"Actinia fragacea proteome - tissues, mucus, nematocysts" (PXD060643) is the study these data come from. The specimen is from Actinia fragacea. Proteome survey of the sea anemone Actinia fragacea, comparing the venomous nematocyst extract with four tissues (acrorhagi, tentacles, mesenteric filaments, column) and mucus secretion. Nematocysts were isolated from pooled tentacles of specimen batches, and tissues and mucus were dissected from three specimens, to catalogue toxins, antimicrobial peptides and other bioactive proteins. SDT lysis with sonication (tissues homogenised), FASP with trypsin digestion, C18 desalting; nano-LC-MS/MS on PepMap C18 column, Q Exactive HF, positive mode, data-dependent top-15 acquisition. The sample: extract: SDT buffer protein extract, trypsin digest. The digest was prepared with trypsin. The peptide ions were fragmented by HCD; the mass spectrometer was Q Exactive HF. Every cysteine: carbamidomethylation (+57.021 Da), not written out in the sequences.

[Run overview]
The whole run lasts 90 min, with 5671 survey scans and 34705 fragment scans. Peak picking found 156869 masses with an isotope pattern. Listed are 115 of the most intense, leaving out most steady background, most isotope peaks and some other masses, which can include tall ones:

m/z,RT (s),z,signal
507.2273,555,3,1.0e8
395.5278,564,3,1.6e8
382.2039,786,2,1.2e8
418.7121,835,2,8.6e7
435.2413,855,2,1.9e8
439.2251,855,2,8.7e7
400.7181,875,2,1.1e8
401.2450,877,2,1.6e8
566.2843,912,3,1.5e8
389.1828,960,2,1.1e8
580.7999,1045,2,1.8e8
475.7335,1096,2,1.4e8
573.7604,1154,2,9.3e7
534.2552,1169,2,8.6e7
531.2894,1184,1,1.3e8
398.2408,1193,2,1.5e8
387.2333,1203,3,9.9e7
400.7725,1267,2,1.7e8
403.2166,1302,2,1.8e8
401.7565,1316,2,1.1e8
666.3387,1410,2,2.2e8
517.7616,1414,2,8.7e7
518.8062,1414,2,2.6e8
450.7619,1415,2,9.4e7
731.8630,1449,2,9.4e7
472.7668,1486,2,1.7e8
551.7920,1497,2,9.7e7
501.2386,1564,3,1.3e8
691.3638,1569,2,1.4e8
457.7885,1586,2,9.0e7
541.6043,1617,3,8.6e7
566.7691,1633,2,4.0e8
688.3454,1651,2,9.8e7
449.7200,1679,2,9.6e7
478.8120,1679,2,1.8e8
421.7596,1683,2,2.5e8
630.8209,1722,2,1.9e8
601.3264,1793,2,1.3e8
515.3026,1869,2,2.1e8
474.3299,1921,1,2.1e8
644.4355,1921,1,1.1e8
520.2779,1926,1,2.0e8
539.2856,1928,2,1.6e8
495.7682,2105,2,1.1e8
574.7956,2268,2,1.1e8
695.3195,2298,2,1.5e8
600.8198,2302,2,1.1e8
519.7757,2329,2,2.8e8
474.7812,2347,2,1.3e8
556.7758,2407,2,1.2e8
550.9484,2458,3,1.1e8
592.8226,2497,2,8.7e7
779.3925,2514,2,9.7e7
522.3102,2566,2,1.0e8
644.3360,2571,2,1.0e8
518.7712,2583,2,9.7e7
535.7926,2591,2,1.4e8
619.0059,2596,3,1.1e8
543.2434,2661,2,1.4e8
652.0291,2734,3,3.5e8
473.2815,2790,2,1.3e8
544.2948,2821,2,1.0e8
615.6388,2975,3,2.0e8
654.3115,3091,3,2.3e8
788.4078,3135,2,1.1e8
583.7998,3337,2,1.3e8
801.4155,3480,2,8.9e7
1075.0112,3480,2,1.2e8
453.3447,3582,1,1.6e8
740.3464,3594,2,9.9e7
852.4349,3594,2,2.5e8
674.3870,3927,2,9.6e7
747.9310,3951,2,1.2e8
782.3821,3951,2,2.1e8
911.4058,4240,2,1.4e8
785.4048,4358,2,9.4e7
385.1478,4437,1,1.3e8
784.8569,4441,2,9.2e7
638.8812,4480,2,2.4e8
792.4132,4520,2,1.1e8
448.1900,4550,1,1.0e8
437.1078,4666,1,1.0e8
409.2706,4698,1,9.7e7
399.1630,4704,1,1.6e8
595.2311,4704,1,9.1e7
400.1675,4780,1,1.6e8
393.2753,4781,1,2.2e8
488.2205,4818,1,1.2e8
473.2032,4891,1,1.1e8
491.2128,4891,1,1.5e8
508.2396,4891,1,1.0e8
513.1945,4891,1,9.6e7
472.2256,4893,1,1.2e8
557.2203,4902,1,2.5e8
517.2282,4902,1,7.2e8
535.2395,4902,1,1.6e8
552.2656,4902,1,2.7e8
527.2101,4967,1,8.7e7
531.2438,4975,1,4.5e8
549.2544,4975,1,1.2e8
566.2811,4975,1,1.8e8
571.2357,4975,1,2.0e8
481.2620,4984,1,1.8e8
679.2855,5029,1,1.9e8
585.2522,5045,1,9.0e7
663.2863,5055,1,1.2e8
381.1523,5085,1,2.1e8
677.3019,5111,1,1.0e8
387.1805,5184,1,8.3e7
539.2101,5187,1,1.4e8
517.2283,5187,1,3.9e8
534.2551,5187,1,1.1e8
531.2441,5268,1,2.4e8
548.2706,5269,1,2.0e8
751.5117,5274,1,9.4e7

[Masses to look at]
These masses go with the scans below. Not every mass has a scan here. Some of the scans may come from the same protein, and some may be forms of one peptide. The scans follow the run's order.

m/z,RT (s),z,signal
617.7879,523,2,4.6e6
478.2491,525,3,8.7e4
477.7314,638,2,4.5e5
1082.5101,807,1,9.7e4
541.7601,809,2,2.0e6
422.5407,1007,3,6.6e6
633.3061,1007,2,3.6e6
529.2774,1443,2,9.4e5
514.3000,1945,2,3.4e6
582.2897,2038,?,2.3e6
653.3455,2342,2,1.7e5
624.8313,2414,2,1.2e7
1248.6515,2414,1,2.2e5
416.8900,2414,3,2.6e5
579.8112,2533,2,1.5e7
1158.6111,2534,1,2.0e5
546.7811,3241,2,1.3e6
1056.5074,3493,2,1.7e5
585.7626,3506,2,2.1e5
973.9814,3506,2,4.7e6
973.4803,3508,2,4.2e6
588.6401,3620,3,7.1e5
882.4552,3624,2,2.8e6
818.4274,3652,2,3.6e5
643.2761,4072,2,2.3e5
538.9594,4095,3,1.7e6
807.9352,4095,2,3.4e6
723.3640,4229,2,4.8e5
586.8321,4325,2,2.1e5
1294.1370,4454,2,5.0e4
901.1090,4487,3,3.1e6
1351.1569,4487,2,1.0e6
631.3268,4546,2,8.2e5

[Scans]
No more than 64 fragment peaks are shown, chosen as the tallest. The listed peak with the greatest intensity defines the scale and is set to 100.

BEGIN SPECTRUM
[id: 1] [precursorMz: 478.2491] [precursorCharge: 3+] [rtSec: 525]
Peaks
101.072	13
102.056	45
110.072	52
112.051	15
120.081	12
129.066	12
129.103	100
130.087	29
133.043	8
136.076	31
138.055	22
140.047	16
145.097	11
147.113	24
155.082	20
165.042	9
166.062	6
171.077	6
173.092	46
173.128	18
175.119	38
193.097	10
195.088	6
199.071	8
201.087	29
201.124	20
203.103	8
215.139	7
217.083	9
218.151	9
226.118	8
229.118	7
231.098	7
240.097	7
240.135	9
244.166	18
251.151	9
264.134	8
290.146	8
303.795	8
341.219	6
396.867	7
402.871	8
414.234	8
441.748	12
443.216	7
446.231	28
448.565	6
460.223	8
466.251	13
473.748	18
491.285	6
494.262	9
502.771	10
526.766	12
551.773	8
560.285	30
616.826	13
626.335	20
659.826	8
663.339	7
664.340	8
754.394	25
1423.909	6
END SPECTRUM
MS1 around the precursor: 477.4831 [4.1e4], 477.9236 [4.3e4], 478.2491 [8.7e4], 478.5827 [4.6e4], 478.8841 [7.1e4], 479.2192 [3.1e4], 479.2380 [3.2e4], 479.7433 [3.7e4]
Matched peaks:
175.119: y1
290.146: y2
626.335: y5
754.394: y6
446.231: y7++
502.771: y8++
560.285: y9++
616.826: y10++
201.087: b2
494.262: y8-NH3++
551.773: y9-NH3++
173.092: a2
101.072: imm Q
102.056: imm E
110.072: imm H
Rank 1: AEIDIHQAHKDR, firm, 99%
From: Spectrin beta chain (LOC116290061, A0A6P8HCV3, Actinia tenebrosa)

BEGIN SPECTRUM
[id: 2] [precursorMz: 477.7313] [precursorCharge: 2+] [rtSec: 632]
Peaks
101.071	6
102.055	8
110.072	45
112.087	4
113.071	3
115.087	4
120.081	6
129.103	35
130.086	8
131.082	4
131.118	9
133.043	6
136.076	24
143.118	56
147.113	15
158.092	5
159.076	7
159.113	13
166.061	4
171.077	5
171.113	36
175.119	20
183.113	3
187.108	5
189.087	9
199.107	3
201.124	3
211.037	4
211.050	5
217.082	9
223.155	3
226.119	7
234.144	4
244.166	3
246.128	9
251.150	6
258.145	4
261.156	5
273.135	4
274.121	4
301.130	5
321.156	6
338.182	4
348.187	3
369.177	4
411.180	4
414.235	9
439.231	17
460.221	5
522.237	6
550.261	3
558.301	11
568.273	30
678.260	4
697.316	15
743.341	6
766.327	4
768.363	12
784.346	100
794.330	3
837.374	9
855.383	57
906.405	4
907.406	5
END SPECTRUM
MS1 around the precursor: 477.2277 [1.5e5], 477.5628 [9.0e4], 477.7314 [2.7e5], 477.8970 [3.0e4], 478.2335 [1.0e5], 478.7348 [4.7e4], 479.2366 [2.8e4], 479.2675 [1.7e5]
Matched peaks:
175.119: y1
338.182: y2
439.231: y3
568.273: y4
697.316: y5
784.346: y6
855.383: y7
171.113: b2
258.145: b3
158.092: y1-NH3
321.156: y2-NH3
550.261: y4-H2O
837.374: y7-H2O
369.177: b4-H2O
143.118: a2
131.082: int. AS-CO
159.076: int. AS
189.087: int. SE-CO
217.082: int. SE
102.055: imm E
112.087: imm R-NH3
136.076: imm Y
Rank 1: VASEETYR, firm, 99%
From: Spectrin beta chain (LOC116290061, A0A6P8HCV3, Actinia tenebrosa)

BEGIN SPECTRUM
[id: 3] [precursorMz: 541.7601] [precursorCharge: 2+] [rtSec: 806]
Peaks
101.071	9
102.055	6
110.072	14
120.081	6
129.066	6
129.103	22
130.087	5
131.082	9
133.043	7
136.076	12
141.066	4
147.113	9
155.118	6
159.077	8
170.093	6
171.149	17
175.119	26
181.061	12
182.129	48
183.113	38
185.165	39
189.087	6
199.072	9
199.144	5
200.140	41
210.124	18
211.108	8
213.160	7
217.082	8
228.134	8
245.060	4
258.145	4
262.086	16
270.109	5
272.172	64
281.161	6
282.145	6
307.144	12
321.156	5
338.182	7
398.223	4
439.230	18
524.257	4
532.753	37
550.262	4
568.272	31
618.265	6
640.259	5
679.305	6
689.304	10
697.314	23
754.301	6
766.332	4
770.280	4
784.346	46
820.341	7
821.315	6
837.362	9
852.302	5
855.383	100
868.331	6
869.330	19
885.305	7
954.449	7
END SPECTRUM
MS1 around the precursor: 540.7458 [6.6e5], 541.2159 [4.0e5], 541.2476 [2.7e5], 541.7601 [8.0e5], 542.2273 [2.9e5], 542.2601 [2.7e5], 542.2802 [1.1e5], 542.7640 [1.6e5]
Against scan 2, the neutral mass is about 128.06 Da heavier. The peaks in common include scan 2's y1, y2, y3, y4, y5, y6 and y7.
Matched peaks:
175.119: y1
338.182: y2
439.230: y3
568.272: y4
697.314: y5
784.346: y6
855.383: y7
954.449: y8
228.134: b2
321.156: y2-NH3
550.262: y4-H2O
679.305: y5-H2O
766.332: y6-H2O
210.124: b2-H2O
211.108: b2-NH3
281.161: b3-H2O
282.145: b3-NH3
101.071: a1
200.140: a2
532.753: p-H2O++
131.082: int. AS-CO
141.066: int. AS-H2O
159.077: int. AS
189.087: int. SE-CO
199.072: int. SE-H2O
217.082: int. SE
258.145: int. VAS
102.055: imm E
136.076: imm Y
Rank 1: QVASEETYR, firm, 99%
From: Spectrin beta chain (LOC116290061, A0A6P8HCV3, Actinia tenebrosa)

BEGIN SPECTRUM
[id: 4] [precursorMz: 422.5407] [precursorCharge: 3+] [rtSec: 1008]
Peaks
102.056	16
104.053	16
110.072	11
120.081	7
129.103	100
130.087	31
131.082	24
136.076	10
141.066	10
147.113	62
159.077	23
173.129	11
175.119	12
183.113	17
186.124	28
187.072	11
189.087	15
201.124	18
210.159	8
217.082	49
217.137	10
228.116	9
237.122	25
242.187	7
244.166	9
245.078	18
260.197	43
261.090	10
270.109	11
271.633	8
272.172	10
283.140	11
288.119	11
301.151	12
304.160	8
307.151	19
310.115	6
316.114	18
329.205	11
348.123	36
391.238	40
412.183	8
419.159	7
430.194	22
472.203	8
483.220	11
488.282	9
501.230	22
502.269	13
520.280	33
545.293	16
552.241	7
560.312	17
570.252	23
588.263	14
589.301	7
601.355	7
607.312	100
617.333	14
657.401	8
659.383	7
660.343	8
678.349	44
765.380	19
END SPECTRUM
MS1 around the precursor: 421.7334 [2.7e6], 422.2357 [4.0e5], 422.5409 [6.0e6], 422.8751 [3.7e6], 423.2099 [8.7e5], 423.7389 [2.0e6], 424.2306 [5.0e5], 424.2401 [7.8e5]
Matched peaks:
147.113: y1
260.197: y2
391.238: y3
520.280: y4
607.312: y5
304.160: y5++
678.349: y6
765.380: y7
186.124: b2
301.151: b3
430.194: b4
501.230: b5
588.263: b6
129.103: y1-H2O
130.087: y1-NH3
242.187: y2-H2O
502.269: y4-H2O
589.301: y5-H2O
660.343: y6-H2O
283.140: b3-H2O
412.183: b4-H2O
483.220: b5-H2O
570.252: b6-H2O
131.082: int. AS-CO
141.066: int. AS-H2O
159.077: int. AS
189.087: int. SE-CO
217.082: int. SE
245.078: int. DE
261.090: int. EM
270.109: int. EAS-H2O
288.119: int. EAS
316.114: int. DEA
348.123: int. SEM
419.159: int. ASEM
102.056: imm E
104.053: imm M
Rank 1: GKDEASASEMLK, firm, 99%
From: Spectrin beta chain (LOC116290061, A0A6P8HCV3, Actinia tenebrosa)

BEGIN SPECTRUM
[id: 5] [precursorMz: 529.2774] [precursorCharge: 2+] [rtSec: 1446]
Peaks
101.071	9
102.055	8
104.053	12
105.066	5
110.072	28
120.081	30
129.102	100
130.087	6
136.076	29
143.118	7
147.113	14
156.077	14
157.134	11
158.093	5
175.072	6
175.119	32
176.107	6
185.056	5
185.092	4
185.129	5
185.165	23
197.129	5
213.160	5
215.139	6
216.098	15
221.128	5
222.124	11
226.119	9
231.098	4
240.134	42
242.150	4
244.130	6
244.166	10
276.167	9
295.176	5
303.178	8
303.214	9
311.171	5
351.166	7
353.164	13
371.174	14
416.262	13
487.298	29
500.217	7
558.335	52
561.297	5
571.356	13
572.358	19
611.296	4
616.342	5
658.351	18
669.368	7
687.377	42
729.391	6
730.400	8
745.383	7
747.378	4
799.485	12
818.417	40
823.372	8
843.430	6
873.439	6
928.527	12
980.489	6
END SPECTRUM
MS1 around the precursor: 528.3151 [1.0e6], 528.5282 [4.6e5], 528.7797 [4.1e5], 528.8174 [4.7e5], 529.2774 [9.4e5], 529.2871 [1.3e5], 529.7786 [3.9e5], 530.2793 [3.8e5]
Matched peaks:
175.119: y1
303.178: y2
416.262: y3
487.298: y4
558.335: y5
687.377: y6
818.417: y7
240.134: b2
371.174: b3
500.217: b4
158.093: y1-NH3
669.368: y6-H2O
222.124: b2-H2O
353.164: b3-H2O
101.071: imm Q
102.055: imm E
104.053: imm M
Rank 1: [Gln->pyro-Glu]-QKMEAALQR, firm, 99%
From: Spectrin beta chain (LOC116290061, A0A6P8HCV3, Actinia tenebrosa)

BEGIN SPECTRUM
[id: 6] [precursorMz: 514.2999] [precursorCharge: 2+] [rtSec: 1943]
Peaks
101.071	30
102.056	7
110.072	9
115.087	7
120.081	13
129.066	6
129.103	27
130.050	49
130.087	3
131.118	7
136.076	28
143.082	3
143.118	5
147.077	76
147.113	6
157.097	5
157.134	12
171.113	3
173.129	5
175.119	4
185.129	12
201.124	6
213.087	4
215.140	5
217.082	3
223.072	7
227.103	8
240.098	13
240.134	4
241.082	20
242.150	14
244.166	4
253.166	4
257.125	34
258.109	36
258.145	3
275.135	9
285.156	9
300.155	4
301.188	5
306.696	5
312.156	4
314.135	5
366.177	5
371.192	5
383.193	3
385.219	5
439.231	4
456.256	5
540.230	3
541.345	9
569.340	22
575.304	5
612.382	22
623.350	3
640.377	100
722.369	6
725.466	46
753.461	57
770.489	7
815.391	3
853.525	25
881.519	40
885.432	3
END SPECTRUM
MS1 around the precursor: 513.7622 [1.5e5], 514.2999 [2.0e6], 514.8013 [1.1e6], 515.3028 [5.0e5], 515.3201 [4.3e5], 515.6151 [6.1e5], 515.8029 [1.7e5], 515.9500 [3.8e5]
Matched peaks:
147.077: y1
275.135: y2
385.219: b3
456.256: b4
569.340: b5
640.377: b6
753.461: b7
881.519: b8
129.066: y1-H2O
130.050: y1-NH3
257.125: y2-H2O
258.109: y2-NH3
371.192: y3-NH3
253.166: b2-NH3
439.231: b4-NH3
623.350: b6-NH3
541.345: a5
612.382: a6
725.466: a7
853.525: a8
157.134: int. AL-CO
185.129: int. AL
242.150: int. LQ
300.155: int. DAL
101.071: imm Q
Rank 1: LRDALALQQ, firm, 99%
From: Spectrin beta chain (LOC116290061, A0A6P8HCV3, Actinia tenebrosa)

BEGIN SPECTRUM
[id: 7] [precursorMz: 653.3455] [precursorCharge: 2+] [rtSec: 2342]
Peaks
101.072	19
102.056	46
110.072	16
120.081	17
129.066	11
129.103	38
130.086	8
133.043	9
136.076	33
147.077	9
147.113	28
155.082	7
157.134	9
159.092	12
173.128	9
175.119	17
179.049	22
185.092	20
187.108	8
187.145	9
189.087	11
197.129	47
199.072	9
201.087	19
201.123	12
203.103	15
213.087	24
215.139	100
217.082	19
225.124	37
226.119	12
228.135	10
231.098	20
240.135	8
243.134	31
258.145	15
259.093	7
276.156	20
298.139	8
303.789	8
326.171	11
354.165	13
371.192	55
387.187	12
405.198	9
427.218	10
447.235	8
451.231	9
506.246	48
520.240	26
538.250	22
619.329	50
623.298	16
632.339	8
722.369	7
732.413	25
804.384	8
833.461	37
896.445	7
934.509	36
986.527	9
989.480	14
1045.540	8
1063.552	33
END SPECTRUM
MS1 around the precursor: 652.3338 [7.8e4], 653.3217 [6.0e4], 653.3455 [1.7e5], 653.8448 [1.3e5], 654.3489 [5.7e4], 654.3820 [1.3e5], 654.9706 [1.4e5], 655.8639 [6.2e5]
Matched peaks:
147.113: y1
276.156: y2
405.198: y3
506.246: y4
619.329: y5
732.413: y6
833.461: y7
934.509: y8
1063.552: y9
243.134: b2
129.103: y1-H2O
130.086: y1-NH3
258.145: y2-H2O
387.187: y3-H2O
1045.540: y9-H2O
225.124: b2-H2O
354.165: b3-H2O
102.056: a1
215.139: a2
185.092: int. TT-H2O
203.103: int. TT
213.087: int. ET-H2O
231.098: int. ET
259.093: int. Q[Deamidated]E
Rank 1: ELETTIITQ[Deamidated]EK, firm, 99%
From: Spectrin beta chain (LOC116290061, A0A6P8HCV3, Actinia tenebrosa)

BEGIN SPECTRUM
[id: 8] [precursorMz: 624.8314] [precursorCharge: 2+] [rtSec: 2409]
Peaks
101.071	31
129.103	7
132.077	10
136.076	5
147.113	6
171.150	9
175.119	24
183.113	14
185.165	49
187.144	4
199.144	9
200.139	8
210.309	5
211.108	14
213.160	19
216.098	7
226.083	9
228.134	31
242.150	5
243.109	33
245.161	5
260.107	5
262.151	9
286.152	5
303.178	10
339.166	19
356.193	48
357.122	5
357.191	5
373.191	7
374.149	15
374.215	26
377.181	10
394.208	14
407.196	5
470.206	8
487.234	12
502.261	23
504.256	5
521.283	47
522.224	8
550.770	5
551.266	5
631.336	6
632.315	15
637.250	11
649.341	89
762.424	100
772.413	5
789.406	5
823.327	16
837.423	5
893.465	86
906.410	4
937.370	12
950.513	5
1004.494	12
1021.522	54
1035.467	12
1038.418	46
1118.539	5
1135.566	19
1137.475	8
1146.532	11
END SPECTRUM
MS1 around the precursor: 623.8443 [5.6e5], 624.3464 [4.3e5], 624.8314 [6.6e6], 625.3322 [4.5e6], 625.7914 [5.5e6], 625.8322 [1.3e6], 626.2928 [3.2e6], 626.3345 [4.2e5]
Matched peaks:
175.119: y1
303.178: y2
374.215: y3
521.283: y4
649.341: y5
762.424: y6
893.465: y7
1021.522: y8
1135.566: y9
228.134: b2
356.193: b3
487.234: b4
286.152: y2-NH3
357.191: y3-NH3
504.256: y4-NH3
632.315: y5-NH3
1004.494: y8-NH3
1118.539: y9-NH3
211.108: b2-NH3
339.166: b3-NH3
470.206: b4-NH3
200.139: a2
242.150: int. IQ
243.109: int. NQ
260.107: int. QM
373.191: int. QMI
374.149: int. NQM
101.071: imm Q
Rank 1: INQMIQFAQR, firm, 99%
From: Spectrin beta chain (LOC116290061, A0A6P8HCV3, Actinia tenebrosa)

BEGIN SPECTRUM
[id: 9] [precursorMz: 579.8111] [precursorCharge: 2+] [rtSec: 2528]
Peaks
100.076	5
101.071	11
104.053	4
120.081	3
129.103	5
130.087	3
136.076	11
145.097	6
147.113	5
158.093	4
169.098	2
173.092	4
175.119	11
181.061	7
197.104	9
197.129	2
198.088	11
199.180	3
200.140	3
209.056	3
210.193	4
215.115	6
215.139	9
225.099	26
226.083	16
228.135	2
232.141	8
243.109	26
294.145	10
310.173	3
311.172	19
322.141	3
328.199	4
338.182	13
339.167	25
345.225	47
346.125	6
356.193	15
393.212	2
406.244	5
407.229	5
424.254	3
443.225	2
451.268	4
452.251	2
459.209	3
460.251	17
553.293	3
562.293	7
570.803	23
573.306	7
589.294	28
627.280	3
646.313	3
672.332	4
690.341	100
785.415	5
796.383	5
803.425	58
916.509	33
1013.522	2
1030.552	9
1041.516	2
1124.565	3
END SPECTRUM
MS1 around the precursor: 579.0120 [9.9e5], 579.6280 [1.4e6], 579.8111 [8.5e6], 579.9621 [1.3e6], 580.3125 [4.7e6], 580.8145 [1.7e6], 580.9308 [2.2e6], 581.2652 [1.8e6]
Matched peaks:
175.119: y1
232.141: y2
345.225: y3
460.251: y4
589.294: y5
690.341: y6
803.425: y7
916.509: y8
1030.552: y9
243.109: b2
356.193: b3
158.093: y1-NH3
443.225: y4-NH3
672.332: y6-H2O
785.415: y7-H2O
393.212: y7-H2O++
1013.522: y9-NH3
225.099: b2-H2O
226.083: b2-NH3
338.182: b3-H2O
339.167: b3-NH3
451.268: b4-H2O
452.251: b4-NH3
553.293: b5-NH3
796.383: b7-H2O
101.071: a1
215.115: a2
328.199: a3
570.803: p-H2O++
197.129: int. LT-H2O
200.140: int. NL-CO
215.139: int. LT
228.135: int. NL
346.125: int. TED
459.209: int. LTED
Rank 1: QNLLTEDLGR, firm, 99%
From: Spectrin beta chain (LOC116290061, A0A6P8HCV3, Actinia tenebrosa)

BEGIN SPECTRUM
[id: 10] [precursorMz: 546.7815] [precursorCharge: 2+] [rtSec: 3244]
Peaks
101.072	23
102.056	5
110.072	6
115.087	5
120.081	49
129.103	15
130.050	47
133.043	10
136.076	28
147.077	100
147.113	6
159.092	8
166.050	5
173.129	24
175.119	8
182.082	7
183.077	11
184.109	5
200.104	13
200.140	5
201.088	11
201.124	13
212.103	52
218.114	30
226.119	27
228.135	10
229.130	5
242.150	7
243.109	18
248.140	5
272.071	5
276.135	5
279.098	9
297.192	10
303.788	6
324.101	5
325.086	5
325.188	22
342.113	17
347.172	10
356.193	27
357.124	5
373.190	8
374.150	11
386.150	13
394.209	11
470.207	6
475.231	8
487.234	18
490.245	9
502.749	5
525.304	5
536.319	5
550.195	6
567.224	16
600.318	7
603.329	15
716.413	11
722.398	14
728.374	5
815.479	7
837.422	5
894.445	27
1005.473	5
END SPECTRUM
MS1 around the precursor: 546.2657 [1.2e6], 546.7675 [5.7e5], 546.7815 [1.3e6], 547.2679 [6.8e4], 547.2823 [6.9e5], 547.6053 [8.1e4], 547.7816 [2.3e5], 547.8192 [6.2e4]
Compared with scan 8, the neutral mass is about 156.10 Da lighter. The peaks in common include scan 8's b2, b3 and b4. Shifted by that mass: that scan's y2 to 147.077 (y1 here), y3 to 218.114 (y2 here).
Matched peaks:
147.077: y1
218.114: y2
228.135: b2
356.193: b3
487.234: b4
600.318: b5
728.374: b6
130.050: y1-NH3
200.104: y2-H2O
201.088: y2-NH3
347.172: y3-H2O
475.231: y4-H2O
470.207: b4-NH3
200.140: a2
373.190: int. QMI
374.150: int. NQM
101.072: imm Q
120.081: imm F
Rank 1: INQMIQFAQ, firm, 99%
From: Spectrin beta chain (LOC116290061, A0A6P8HCV3, Actinia tenebrosa)

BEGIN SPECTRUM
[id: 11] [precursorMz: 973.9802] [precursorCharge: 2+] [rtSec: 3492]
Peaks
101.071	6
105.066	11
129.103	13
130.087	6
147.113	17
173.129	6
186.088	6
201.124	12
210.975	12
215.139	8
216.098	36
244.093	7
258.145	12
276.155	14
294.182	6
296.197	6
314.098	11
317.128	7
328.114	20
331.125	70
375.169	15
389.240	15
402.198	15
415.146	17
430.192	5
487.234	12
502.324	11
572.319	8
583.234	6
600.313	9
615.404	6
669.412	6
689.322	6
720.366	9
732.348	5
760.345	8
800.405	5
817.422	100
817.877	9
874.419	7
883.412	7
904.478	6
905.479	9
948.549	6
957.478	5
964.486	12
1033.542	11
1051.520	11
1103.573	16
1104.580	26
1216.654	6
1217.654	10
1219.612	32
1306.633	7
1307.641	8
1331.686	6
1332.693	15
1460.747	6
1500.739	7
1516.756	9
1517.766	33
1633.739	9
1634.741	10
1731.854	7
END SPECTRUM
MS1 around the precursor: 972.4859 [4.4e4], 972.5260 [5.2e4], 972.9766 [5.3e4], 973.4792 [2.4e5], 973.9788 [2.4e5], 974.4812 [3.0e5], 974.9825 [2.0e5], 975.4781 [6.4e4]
Matched peaks:
147.113: y1
276.155: y2
389.240: y3
502.324: y4
615.404: y5
904.478: y7
1033.542: y8
1104.580: y9
1217.654: y10
1332.693: y11
1460.747: y12
1517.766: y13
1731.854: y15
216.098: b2
331.125: b3
430.192: b4
129.103: y1-H2O
130.087: y1-NH3
258.145: y2-H2O
600.313: y10-H2O++
1500.739: y13-NH3
800.405: y14-NH3++
314.098: b3-NH3
402.198: a4
186.088: int. GQ
244.093: int. QD
101.071: imm Q
Rank 1: SQDVGQDLAQ[Deamidated]CELLIEK, fair, 65% or SQDVGQ[Deamidated]DLAQCELLIEK, speculative, 25%
From: Spectrin beta chain (LOC116290061, A0A6P8HCV3, Actinia tenebrosa)

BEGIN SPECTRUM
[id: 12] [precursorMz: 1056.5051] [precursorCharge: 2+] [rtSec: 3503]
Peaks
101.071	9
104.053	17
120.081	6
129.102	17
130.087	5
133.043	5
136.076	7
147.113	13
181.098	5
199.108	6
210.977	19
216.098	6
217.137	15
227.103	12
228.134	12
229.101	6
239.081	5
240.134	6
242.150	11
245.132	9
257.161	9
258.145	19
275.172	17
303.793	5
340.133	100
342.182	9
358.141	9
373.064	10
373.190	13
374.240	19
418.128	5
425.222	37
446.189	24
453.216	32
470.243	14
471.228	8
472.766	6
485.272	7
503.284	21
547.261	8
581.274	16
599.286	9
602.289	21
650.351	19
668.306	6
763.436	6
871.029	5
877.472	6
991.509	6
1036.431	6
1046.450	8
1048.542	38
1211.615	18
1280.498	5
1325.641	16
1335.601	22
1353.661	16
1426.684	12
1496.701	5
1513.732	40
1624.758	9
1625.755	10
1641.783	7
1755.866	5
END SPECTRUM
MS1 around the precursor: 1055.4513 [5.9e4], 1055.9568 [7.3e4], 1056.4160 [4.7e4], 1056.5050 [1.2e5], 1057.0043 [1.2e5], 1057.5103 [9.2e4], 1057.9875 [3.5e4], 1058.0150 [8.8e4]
Matched peaks:
147.113: y1
275.172: y2
374.240: y3
503.284: y4
650.351: y5
763.436: y6
877.472: y7
991.509: y8
1048.542: y9
1211.615: y10
1325.641: y11
1426.684: y12
1513.732: y13
1641.783: y14
227.103: b2
358.141: b3
471.228: b4
599.286: b5
129.102: y1-H2O
130.087: y1-NH3
257.161: y2-H2O
258.145: y2-NH3
485.272: y4-H2O
1496.701: y13-NH3
1624.758: y14-NH3
340.133: b3-H2O
453.216: b4-H2O
581.274: b5-H2O
668.306: b6-H2O
1046.450: b9-H2O
199.108: a2
216.098: int. QS
217.137: int. ML-CO
228.134: int. NL
229.101: int. PM
242.150: int. LQ
245.132: int. ML
342.182: int. PML
373.190: int. MLQ
470.243: int. PMLQ
101.071: imm Q
104.053: imm M
120.081: imm F
136.076: imm Y
1625.755: y14-NH3 isotope
Rank 1: EPMLQSTNYGNNLFEVQK, firm, 99%
From: Spectrin beta chain (LOC116290061, A0A6P8HCV3, Actinia tenebrosa)

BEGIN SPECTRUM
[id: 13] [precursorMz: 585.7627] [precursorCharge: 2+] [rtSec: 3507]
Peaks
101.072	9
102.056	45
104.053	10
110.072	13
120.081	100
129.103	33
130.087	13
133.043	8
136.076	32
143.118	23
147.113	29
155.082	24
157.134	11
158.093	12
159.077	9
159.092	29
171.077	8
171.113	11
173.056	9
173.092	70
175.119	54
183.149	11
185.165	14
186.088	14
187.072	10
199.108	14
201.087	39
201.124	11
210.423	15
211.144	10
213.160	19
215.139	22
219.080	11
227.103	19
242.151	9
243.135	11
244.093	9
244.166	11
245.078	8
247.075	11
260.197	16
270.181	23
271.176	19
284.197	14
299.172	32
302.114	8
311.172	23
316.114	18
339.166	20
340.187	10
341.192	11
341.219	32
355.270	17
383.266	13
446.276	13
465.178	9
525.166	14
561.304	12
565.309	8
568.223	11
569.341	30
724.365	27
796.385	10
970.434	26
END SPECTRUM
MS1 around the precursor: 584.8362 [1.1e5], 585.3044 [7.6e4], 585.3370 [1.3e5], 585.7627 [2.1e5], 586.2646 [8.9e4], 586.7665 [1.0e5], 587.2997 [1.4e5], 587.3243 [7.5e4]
Matched peaks:
147.113: y1
260.197: y2
446.276: y3
561.304: y4
724.365: y5
970.434: y7
201.087: b2
316.114: b3
129.103: y1-H2O
130.087: y1-NH3
173.092: a2
465.178: int. YDW
525.166: int. DMYD
102.056: imm E
104.053: imm M
136.076: imm Y
159.092: imm W
Rank 1: AEDMYDWLK, firm, 99%
From: Spectrin beta chain (LOC116290061, A0A6P8HCV3, Actinia tenebrosa)

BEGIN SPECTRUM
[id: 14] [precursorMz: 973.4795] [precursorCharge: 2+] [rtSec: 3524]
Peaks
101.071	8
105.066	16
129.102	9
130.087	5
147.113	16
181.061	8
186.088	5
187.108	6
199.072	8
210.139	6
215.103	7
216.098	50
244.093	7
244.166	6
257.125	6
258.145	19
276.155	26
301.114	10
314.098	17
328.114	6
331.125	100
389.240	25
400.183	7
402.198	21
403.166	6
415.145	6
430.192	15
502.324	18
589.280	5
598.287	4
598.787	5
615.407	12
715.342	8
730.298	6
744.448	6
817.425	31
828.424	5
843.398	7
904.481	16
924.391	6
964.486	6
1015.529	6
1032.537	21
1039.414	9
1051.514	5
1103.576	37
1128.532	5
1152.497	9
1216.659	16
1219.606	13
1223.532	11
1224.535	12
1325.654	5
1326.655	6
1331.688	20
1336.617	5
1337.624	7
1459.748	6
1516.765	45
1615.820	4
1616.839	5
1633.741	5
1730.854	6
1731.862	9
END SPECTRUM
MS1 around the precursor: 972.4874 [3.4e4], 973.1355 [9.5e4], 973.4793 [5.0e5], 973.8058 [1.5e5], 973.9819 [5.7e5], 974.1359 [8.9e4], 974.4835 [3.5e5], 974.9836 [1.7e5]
Matched peaks:
147.113: y1
276.155: y2
389.240: y3
502.324: y4
615.407: y5
744.448: y6
904.481: y7
1032.537: y8
1103.576: y9
1216.659: y10
1331.688: y11
1459.748: y12
1516.765: y13
1730.854: y15
216.098: b2
331.125: b3
430.192: b4
730.298: b7
129.102: y1-H2O
130.087: y1-NH3
258.145: y2-H2O
199.072: b2-NH3
314.098: b3-NH3
402.198: a4
186.088: int. GQ
187.108: int. DV-CO
215.103: int. DV
244.093: int. QD
301.114: int. GQD
400.183: int. QDVG
403.166: int. CEL
101.071: imm Q
1731.862: y15 isotope
Rank 1: SQDVGQDLAQCELLIEK, firm, 99%
From: Spectrin beta chain (LOC116290061, A0A6P8HCV3, Actinia tenebrosa)

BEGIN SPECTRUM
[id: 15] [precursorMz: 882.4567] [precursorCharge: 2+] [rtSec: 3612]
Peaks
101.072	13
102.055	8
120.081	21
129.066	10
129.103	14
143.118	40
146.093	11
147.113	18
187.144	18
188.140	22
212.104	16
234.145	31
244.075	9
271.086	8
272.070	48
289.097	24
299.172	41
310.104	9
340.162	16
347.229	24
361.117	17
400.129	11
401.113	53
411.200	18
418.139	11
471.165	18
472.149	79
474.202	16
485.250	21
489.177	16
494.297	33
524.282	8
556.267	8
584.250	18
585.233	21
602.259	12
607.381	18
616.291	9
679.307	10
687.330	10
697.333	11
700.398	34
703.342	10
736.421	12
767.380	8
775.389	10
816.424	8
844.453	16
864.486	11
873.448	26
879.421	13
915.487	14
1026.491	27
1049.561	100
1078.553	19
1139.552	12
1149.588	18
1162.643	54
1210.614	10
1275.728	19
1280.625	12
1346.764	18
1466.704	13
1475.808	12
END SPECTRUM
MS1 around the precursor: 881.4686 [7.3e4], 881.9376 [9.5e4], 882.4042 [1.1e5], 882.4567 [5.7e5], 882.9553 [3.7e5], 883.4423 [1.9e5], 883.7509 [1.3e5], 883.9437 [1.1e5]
Matched peaks:
147.113: y1
234.145: y2
347.229: y3
494.297: y4
607.381: y5
736.421: y6
864.486: y7
1049.561: y9
1162.643: y10
1275.728: y11
1346.764: y12
1475.808: y13
289.097: b2
418.139: b3
489.177: b4
602.259: b5
129.103: y1-H2O
271.086: b2-H2O
272.070: b2-NH3
400.129: b3-H2O
401.113: b3-NH3
471.165: b4-H2O
472.149: b4-NH3
584.250: b5-H2O
585.233: b5-NH3
697.333: b6-H2O
101.072: a1
873.448: p-H2O++
299.172: int. LGQ
361.117: int. CEA
474.202: int. CEAL
102.055: imm E
120.081: imm F
Rank 1: QCEALLGQQELFLSK, firm, 99%
From: Spectrin beta chain (LOC116290061, A0A6P8HCV3, Actinia tenebrosa)

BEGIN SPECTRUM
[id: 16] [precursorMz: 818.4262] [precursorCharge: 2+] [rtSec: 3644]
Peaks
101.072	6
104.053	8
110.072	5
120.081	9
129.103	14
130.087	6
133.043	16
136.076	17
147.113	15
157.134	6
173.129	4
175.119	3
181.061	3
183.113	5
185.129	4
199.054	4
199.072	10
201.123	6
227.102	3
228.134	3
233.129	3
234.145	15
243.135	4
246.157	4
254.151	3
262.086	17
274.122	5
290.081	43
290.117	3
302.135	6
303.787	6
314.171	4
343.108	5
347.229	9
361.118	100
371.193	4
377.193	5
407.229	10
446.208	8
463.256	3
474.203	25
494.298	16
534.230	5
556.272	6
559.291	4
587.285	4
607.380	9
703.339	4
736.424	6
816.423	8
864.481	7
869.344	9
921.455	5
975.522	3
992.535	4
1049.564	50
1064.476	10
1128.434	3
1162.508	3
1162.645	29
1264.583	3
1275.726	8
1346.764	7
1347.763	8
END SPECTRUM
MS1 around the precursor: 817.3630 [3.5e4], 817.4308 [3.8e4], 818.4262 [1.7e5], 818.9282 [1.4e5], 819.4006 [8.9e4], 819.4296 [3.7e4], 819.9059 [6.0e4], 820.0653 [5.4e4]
Relative to scan 15, the neutral mass is about 128.06 Da lighter. Recurring here: scan 15's y4, y5, y6, y7, y9, y10, y11 and y12. Shifted by that mass: that scan's b3 to 290.081 (b2 here), b4 to 361.118 (b3 here), b5 to 474.203 (b4 here).
Matched peaks:
147.113: y1
234.145: y2
347.229: y3
494.298: y4
607.380: y5
736.424: y6
864.481: y7
992.535: y8
1049.564: y9
1162.645: y10
1275.726: y11
1346.764: y12
290.081: b2
361.118: b3
474.203: b4
587.285: b5
129.103: y1-H2O
130.087: y1-NH3
975.522: y8-NH3
343.108: b3-H2O
133.043: a1
262.086: a2
446.208: a4
559.291: a5
157.134: int. AL-CO
173.129: int. LS-CO
183.113: int. LS-H2O
185.129: int. AL
201.123: int. LS
243.135: int. EL
314.171: int. EAL
371.193: int. QEL
101.072: imm Q
120.081: imm F
1347.763: y12 isotope
Rank 1: CEALLGQQELFLSK, firm, 99%
From: Spectrin beta chain (LOC116290061, A0A6P8HCV3, Actinia tenebrosa)

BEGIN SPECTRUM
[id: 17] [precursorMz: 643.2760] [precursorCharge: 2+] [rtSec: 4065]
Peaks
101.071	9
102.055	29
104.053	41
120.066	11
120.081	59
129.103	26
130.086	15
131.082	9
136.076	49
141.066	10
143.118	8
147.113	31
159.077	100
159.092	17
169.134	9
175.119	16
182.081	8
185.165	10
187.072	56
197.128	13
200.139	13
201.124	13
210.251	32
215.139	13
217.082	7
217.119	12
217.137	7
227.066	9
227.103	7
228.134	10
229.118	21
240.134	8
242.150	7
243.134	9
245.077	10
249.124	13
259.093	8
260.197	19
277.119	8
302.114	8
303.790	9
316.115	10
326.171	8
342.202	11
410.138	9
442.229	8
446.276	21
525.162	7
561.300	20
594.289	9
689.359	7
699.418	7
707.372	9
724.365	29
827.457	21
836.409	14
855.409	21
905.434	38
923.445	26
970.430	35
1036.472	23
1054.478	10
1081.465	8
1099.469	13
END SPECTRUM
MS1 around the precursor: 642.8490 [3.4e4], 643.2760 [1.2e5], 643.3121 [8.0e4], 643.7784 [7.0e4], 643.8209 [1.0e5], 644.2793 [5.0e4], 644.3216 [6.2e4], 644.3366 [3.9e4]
Against scan 13, this peptide measures about 115.03 Da heavier. The peaks in common include scan 13's y1, y2, y3, y4, y5 and y7. Moved by the same mass: scan 13's b2 to 316.115 (b3 here).
Matched peaks:
147.113: y1
260.197: y2
446.276: y3
561.300: y4
724.365: y5
855.409: y6
970.430: y7
1099.469: y8
187.072: b2
316.115: b3
129.103: y1-H2O
130.086: y1-NH3
1081.465: y8-H2O
159.077: a2
217.082: int. ED-CO
227.066: int. ED-H2O
245.077: int. ED
302.114: int. DW
410.138: int. DMY
525.162: int. DMYD
102.055: imm E
104.053: imm M
136.076: imm Y
159.092: imm W
Rank 1: DAEDMYDWLK, firm, 99%
From: Spectrin beta chain (LOC116290061, A0A6P8HCV3, Actinia tenebrosa)

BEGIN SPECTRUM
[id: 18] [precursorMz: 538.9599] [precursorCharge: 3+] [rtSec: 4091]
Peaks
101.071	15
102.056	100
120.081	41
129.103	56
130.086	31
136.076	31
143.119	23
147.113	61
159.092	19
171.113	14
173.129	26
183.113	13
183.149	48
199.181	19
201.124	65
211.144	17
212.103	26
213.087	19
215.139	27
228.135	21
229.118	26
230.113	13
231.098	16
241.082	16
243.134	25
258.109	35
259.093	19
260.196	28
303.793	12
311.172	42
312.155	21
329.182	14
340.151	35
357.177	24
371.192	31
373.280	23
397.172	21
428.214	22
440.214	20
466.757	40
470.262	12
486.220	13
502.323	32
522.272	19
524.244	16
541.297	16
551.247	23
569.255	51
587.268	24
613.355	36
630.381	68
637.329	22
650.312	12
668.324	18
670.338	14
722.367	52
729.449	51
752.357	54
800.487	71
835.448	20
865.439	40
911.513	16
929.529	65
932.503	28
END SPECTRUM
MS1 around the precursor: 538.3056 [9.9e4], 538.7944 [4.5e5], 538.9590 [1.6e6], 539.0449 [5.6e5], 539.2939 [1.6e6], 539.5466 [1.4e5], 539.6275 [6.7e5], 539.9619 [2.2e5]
Matched peaks:
147.113: y1
260.196: y2
373.280: y3
502.323: y4
630.381: y5
729.449: y6
800.487: y7
929.529: y8
259.093: b2
486.220: b5
587.268: b6
129.103: y1-H2O
130.086: y1-NH3
613.355: y5-NH3
911.513: y8-H2O
241.082: b2-H2O
340.151: b3-H2O
397.172: b4-H2O
569.255: b6-H2O
668.324: b7-H2O
102.056: a1
231.098: a2
143.119: int. AV-CO
171.113: int. AV
173.129: int. TV-CO
183.113: int. TV-H2O
201.124: int. TV
212.103: int. GAT-H2O
215.139: int. EL-CO
228.135: int. VQ
229.118: int. EV
230.113: int. GAT
243.134: int. EL
258.109: int. QE
329.182: int. VGAT
357.177: int. VQE
371.192: int. QEL
428.214: int. EAVQ
470.262: int. VQEL
101.071: imm Q
Rank 1: EEVGATVEAVQELIK, firm, 99%
From: Spectrin beta chain (LOC116290061, A0A6P8HCV3, Actinia tenebrosa)

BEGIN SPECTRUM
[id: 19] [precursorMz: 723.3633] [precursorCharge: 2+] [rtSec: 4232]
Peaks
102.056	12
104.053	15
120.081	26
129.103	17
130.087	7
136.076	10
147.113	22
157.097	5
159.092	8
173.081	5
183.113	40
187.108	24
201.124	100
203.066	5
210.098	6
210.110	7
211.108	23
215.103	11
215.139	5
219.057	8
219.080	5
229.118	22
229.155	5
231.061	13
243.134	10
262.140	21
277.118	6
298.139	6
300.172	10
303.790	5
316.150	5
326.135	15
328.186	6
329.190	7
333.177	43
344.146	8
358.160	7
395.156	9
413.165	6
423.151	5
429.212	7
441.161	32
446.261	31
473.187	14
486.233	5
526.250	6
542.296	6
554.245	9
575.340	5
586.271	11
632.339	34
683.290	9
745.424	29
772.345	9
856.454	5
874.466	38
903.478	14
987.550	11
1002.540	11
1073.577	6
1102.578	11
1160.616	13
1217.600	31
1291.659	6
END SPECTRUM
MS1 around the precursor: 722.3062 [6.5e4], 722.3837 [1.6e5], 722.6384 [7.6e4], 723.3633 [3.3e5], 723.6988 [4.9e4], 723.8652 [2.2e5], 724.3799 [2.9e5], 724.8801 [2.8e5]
Matched peaks:
147.113: y1
262.140: y2
333.177: y3
446.261: y4
632.339: y5
745.424: y6
874.466: y7
987.550: y8
1102.578: y9
1217.600: y10
229.118: b2
344.146: b3
129.103: y1-H2O
130.087: y1-NH3
856.454: y7-H2O
211.108: b2-H2O
326.135: b3-H2O
441.161: b4-H2O
554.245: b5-H2O
683.290: b6-H2O
102.056: a1
201.124: a2
316.150: a3
187.108: int. VD-CO
203.066: int. DD-CO
215.103: int. VD
215.139: int. LE-CO
231.061: int. DD
243.134: int. LE
300.172: int. LW
358.160: int. DLE
429.212: int. ELW
473.187: int. DDLE
486.233: int. WIAD
542.296: int. LELW
159.092: imm W
Rank 1: EVDDLELWIADK, firm, 99%
From: Spectrin beta chain (LOC116290061, A0A6P8HCV3, Actinia tenebrosa)

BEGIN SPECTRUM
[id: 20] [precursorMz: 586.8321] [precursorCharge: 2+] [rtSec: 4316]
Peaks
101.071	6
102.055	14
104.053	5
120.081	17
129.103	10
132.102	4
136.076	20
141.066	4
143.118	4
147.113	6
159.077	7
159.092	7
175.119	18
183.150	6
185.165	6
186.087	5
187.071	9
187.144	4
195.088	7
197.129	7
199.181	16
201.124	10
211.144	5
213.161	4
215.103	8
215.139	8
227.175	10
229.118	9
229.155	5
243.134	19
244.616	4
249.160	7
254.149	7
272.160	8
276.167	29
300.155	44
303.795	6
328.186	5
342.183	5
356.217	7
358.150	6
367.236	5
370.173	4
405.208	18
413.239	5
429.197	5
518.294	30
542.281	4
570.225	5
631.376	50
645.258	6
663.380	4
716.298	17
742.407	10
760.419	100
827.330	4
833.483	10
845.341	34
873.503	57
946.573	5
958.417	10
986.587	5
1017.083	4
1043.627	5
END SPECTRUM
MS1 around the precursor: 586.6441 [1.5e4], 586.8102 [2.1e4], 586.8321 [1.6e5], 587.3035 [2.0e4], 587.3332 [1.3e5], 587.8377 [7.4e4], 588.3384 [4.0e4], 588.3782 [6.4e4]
Matched peaks:
175.119: y1
276.167: y2
405.208: y3
518.294: y4
631.376: y5
760.419: y6
873.503: y7
986.587: y8
187.071: b2
300.155: b3
413.239: b4
542.281: b5
742.407: y6-H2O
159.077: a2
272.160: a3
199.181: int. LL-CO
201.124: int. DL-CO
215.139: int. LE-CO
227.175: int. LL
229.118: int. DL
243.134: int. LE
356.217: int. LLE
102.055: imm E
Rank 1: ADLLELIETR, firm, 99%
From: Spectrin beta chain (LOC116290061, A0A6P8HCV3, Actinia tenebrosa)

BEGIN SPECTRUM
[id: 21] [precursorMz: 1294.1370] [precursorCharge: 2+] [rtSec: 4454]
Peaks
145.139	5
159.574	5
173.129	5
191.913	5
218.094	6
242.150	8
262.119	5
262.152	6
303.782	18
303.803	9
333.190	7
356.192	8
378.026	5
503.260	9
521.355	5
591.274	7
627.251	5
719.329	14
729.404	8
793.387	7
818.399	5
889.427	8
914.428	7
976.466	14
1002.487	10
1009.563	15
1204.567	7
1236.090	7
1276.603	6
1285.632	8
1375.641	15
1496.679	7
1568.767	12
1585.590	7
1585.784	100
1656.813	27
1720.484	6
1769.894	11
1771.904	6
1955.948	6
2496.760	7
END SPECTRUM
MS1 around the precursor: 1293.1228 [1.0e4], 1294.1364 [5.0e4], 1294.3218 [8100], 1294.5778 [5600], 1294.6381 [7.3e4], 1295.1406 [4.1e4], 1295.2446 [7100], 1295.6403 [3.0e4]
Matched peaks:
262.152: y2
333.190: y3
591.274: y5
719.329: y6
818.399: y7
889.427: y8
976.466: y9
1204.567: y11
1375.641: y13
1585.784: y15
793.387: y15++
1656.813: y16
1955.948: y19
242.150: b2
356.192: b3
503.260: b4
1002.487: b9
1769.894: b17
1568.767: y15-NH3
914.428: b8-NH3
1285.632: p-NH3++
262.119: int. NF
Rank 1: LQNFEADLAPIGNEVSAVQEEASR, firm, 99%
From: Spectrin beta chain (LOC116290061, A0A6P8HCV3, Actinia tenebrosa)

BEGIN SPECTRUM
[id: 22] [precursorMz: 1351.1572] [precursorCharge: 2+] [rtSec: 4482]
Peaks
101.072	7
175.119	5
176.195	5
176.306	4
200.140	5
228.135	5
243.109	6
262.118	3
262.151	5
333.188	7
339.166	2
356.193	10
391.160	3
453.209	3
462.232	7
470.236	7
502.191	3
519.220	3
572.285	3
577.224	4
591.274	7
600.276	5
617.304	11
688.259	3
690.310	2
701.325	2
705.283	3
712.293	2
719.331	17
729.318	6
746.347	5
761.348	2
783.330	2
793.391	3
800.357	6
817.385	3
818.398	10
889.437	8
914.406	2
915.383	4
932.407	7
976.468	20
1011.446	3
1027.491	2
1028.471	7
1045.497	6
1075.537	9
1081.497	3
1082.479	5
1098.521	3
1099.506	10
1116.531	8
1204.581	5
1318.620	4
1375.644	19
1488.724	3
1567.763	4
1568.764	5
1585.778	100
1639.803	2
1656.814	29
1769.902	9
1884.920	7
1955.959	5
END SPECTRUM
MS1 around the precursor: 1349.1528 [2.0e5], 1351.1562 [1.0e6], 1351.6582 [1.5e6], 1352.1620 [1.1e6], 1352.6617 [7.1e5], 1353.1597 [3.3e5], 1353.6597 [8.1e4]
Relative to scan 21, the neutral mass is about 114.04 Da heavier. The peaks in common include that scan's y8, y9, y11, y13, y15, y15++, y16 and y19. Moved by the same mass: scan 21's b2 to 356.193 (b3 here), b3 to 470.236 (b4 here), b4 to 617.304 (b5 here), b9 to 1116.531 (b10 here).
Matched peaks:
175.119: y1
262.151: y2
333.188: y3
462.232: y4
591.274: y5
719.331: y6
818.398: y7
889.437: y8
976.468: y9
1075.537: y10
1204.581: y11
1318.620: y12
1375.644: y13
1488.724: y14
1585.778: y15
793.391: y15++
1656.814: y16
1769.902: y17
1884.920: y18
1955.959: y19
228.135: b2
356.193: b3
470.236: b4
617.304: b5
746.347: b6
817.385: b7
932.407: b8
1045.497: b9
1116.531: b10
701.325: y6-H2O
1567.763: y15-H2O
1568.764: y15-NH3
1639.803: y16-NH3
339.166: b3-NH3
453.209: b4-NH3
600.276: b5-NH3
729.318: b6-NH3
800.357: b7-NH3
914.406: b8-H2O
915.383: b8-NH3
1027.491: b9-H2O
1028.471: b9-NH3
1098.521: b10-H2O
1099.506: b10-NH3
200.140: a2
243.109: int. QN
262.118: int. NF
391.160: int. NFE
519.220: int. QNFE
101.072: imm Q
Rank 1: NLQNFEADLAPIGNEVSAVQEEASR, firm, 99%
From: Spectrin beta chain (LOC116290061, A0A6P8HCV3, Actinia tenebrosa)

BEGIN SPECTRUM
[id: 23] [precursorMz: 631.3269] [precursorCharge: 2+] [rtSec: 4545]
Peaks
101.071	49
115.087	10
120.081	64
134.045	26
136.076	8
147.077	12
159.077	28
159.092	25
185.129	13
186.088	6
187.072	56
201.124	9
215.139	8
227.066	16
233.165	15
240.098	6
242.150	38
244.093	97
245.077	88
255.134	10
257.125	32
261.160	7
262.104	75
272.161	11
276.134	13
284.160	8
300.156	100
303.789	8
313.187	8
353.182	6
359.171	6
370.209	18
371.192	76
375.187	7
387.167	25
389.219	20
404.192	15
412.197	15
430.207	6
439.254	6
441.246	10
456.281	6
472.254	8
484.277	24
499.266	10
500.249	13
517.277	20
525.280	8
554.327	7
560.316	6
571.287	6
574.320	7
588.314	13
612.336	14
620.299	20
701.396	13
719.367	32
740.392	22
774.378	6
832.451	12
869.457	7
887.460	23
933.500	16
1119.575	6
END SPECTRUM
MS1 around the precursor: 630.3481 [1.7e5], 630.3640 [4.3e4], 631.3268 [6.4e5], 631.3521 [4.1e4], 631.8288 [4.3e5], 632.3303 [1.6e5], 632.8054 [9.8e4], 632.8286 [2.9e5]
Matched peaks:
134.045: y1
262.104: y2
375.187: y3
187.072: b2
300.156: b3
371.192: b4
484.277: b5
612.336: b6
740.392: b7
887.460: b8
244.093: y2-H2O
245.077: y2-NH3
353.182: b4-H2O
869.457: b8-H2O
159.077: a2
272.161: a3
456.281: a5
185.129: int. AL
233.165: int. FI-CO
242.150: int. LQ
257.125: int. QQ
261.160: int. FI
276.134: int. QF
313.187: int. ALQ
370.209: int. LQQ
389.219: int. QFI
404.192: int. QQF
441.246: int. ALQQ
517.277: int. LQQF
101.071: imm Q
120.081: imm F
Rank 1: DALALQQFIQD, firm, 99%
From: Spectrin beta chain (LOC116290061, A0A6P8HCV3, Actinia tenebrosa)

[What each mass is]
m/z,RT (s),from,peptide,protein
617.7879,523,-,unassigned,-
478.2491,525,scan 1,AEIDIHQAHKDR,Spectrin beta chain (A0A6P8HCV3)
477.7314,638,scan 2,VASEETYR,Spectrin beta chain (A0A6P8HCV3)
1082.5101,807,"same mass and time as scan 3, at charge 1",QVASEETYR,Spectrin beta chain (A0A6P8HCV3)
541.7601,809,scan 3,QVASEETYR,Spectrin beta chain (A0A6P8HCV3)
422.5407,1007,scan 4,GKDEASASEMLK,Spectrin beta chain (A0A6P8HCV3)
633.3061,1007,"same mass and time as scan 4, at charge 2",GKDEASASEMLK,Spectrin beta chain (A0A6P8HCV3)
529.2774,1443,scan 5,[Gln->pyro-Glu]-QKMEAALQR,Spectrin beta chain (A0A6P8HCV3)
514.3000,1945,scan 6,LRDALALQQ,Spectrin beta chain (A0A6P8HCV3)
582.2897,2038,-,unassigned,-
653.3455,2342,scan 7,ELETTIITQ[Deamidated]EK,Spectrin beta chain (A0A6P8HCV3)
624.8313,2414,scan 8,INQMIQFAQR,Spectrin beta chain (A0A6P8HCV3)
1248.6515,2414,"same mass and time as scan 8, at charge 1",INQMIQFAQR,Spectrin beta chain (A0A6P8HCV3)
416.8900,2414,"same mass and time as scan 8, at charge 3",INQMIQFAQR,Spectrin beta chain (A0A6P8HCV3)
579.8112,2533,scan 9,QNLLTEDLGR,Spectrin beta chain (A0A6P8HCV3)
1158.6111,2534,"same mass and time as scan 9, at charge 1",QNLLTEDLGR,Spectrin beta chain (A0A6P8HCV3)
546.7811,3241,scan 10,INQMIQFAQ,Spectrin beta chain (A0A6P8HCV3)
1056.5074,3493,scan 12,EPMLQSTNYGNNLFEVQK,Spectrin beta chain (A0A6P8HCV3)
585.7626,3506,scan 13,AEDMYDWLK,Spectrin beta chain (A0A6P8HCV3)
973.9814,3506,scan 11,SQDVGQDLAQ[Deamidated]CELLIEK (site uncertain),Spectrin beta chain (A0A6P8HCV3)
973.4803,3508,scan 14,SQDVGQDLAQCELLIEK,Spectrin beta chain (A0A6P8HCV3)
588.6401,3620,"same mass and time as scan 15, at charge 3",QCEALLGQQELFLSK,Spectrin beta chain (A0A6P8HCV3)
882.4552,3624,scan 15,QCEALLGQQELFLSK,Spectrin beta chain (A0A6P8HCV3)
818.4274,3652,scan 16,CEALLGQQELFLSK,Spectrin beta chain (A0A6P8HCV3)
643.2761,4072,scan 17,DAEDMYDWLK,Spectrin beta chain (A0A6P8HCV3)
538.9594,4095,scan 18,EEVGATVEAVQELIK,Spectrin beta chain (A0A6P8HCV3)
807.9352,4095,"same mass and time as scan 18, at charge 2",EEVGATVEAVQELIK,Spectrin beta chain (A0A6P8HCV3)
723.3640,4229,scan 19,EVDDLELWIADK,Spectrin beta chain (A0A6P8HCV3)
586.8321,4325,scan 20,ADLLELIETR,Spectrin beta chain (A0A6P8HCV3)
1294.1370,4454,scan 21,LQNFEADLAPIGNEVSAVQEEASR,Spectrin beta chain (A0A6P8HCV3)
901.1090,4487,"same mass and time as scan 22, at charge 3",NLQNFEADLAPIGNEVSAVQEEASR,Spectrin beta chain (A0A6P8HCV3)
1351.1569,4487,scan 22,NLQNFEADLAPIGNEVSAVQEEASR,Spectrin beta chain (A0A6P8HCV3)
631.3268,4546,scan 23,DALALQQFIQD,Spectrin beta chain (A0A6P8HCV3)

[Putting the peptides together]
- Scans 1, 2, 3, 4, 5, 6, 7, 8, 9, 10, 11, 12, 13, 14, 15, 16, 17, 18, 19, 20, 21, 22 and 23: 22 peptides of Spectrin beta chain (LOC116290061, A0A6P8HCV3, Actinia tenebrosa). These scans cover residues 1225-1254, 1270-1279, 1307-1337, 1341-1349, 1443-1453, 1551-1568, 1578-1589, 1666-1677, 1751-1762, 1768-1784, 1833-1842, 1870-1879 and 1890-1914 of its 2363 residues.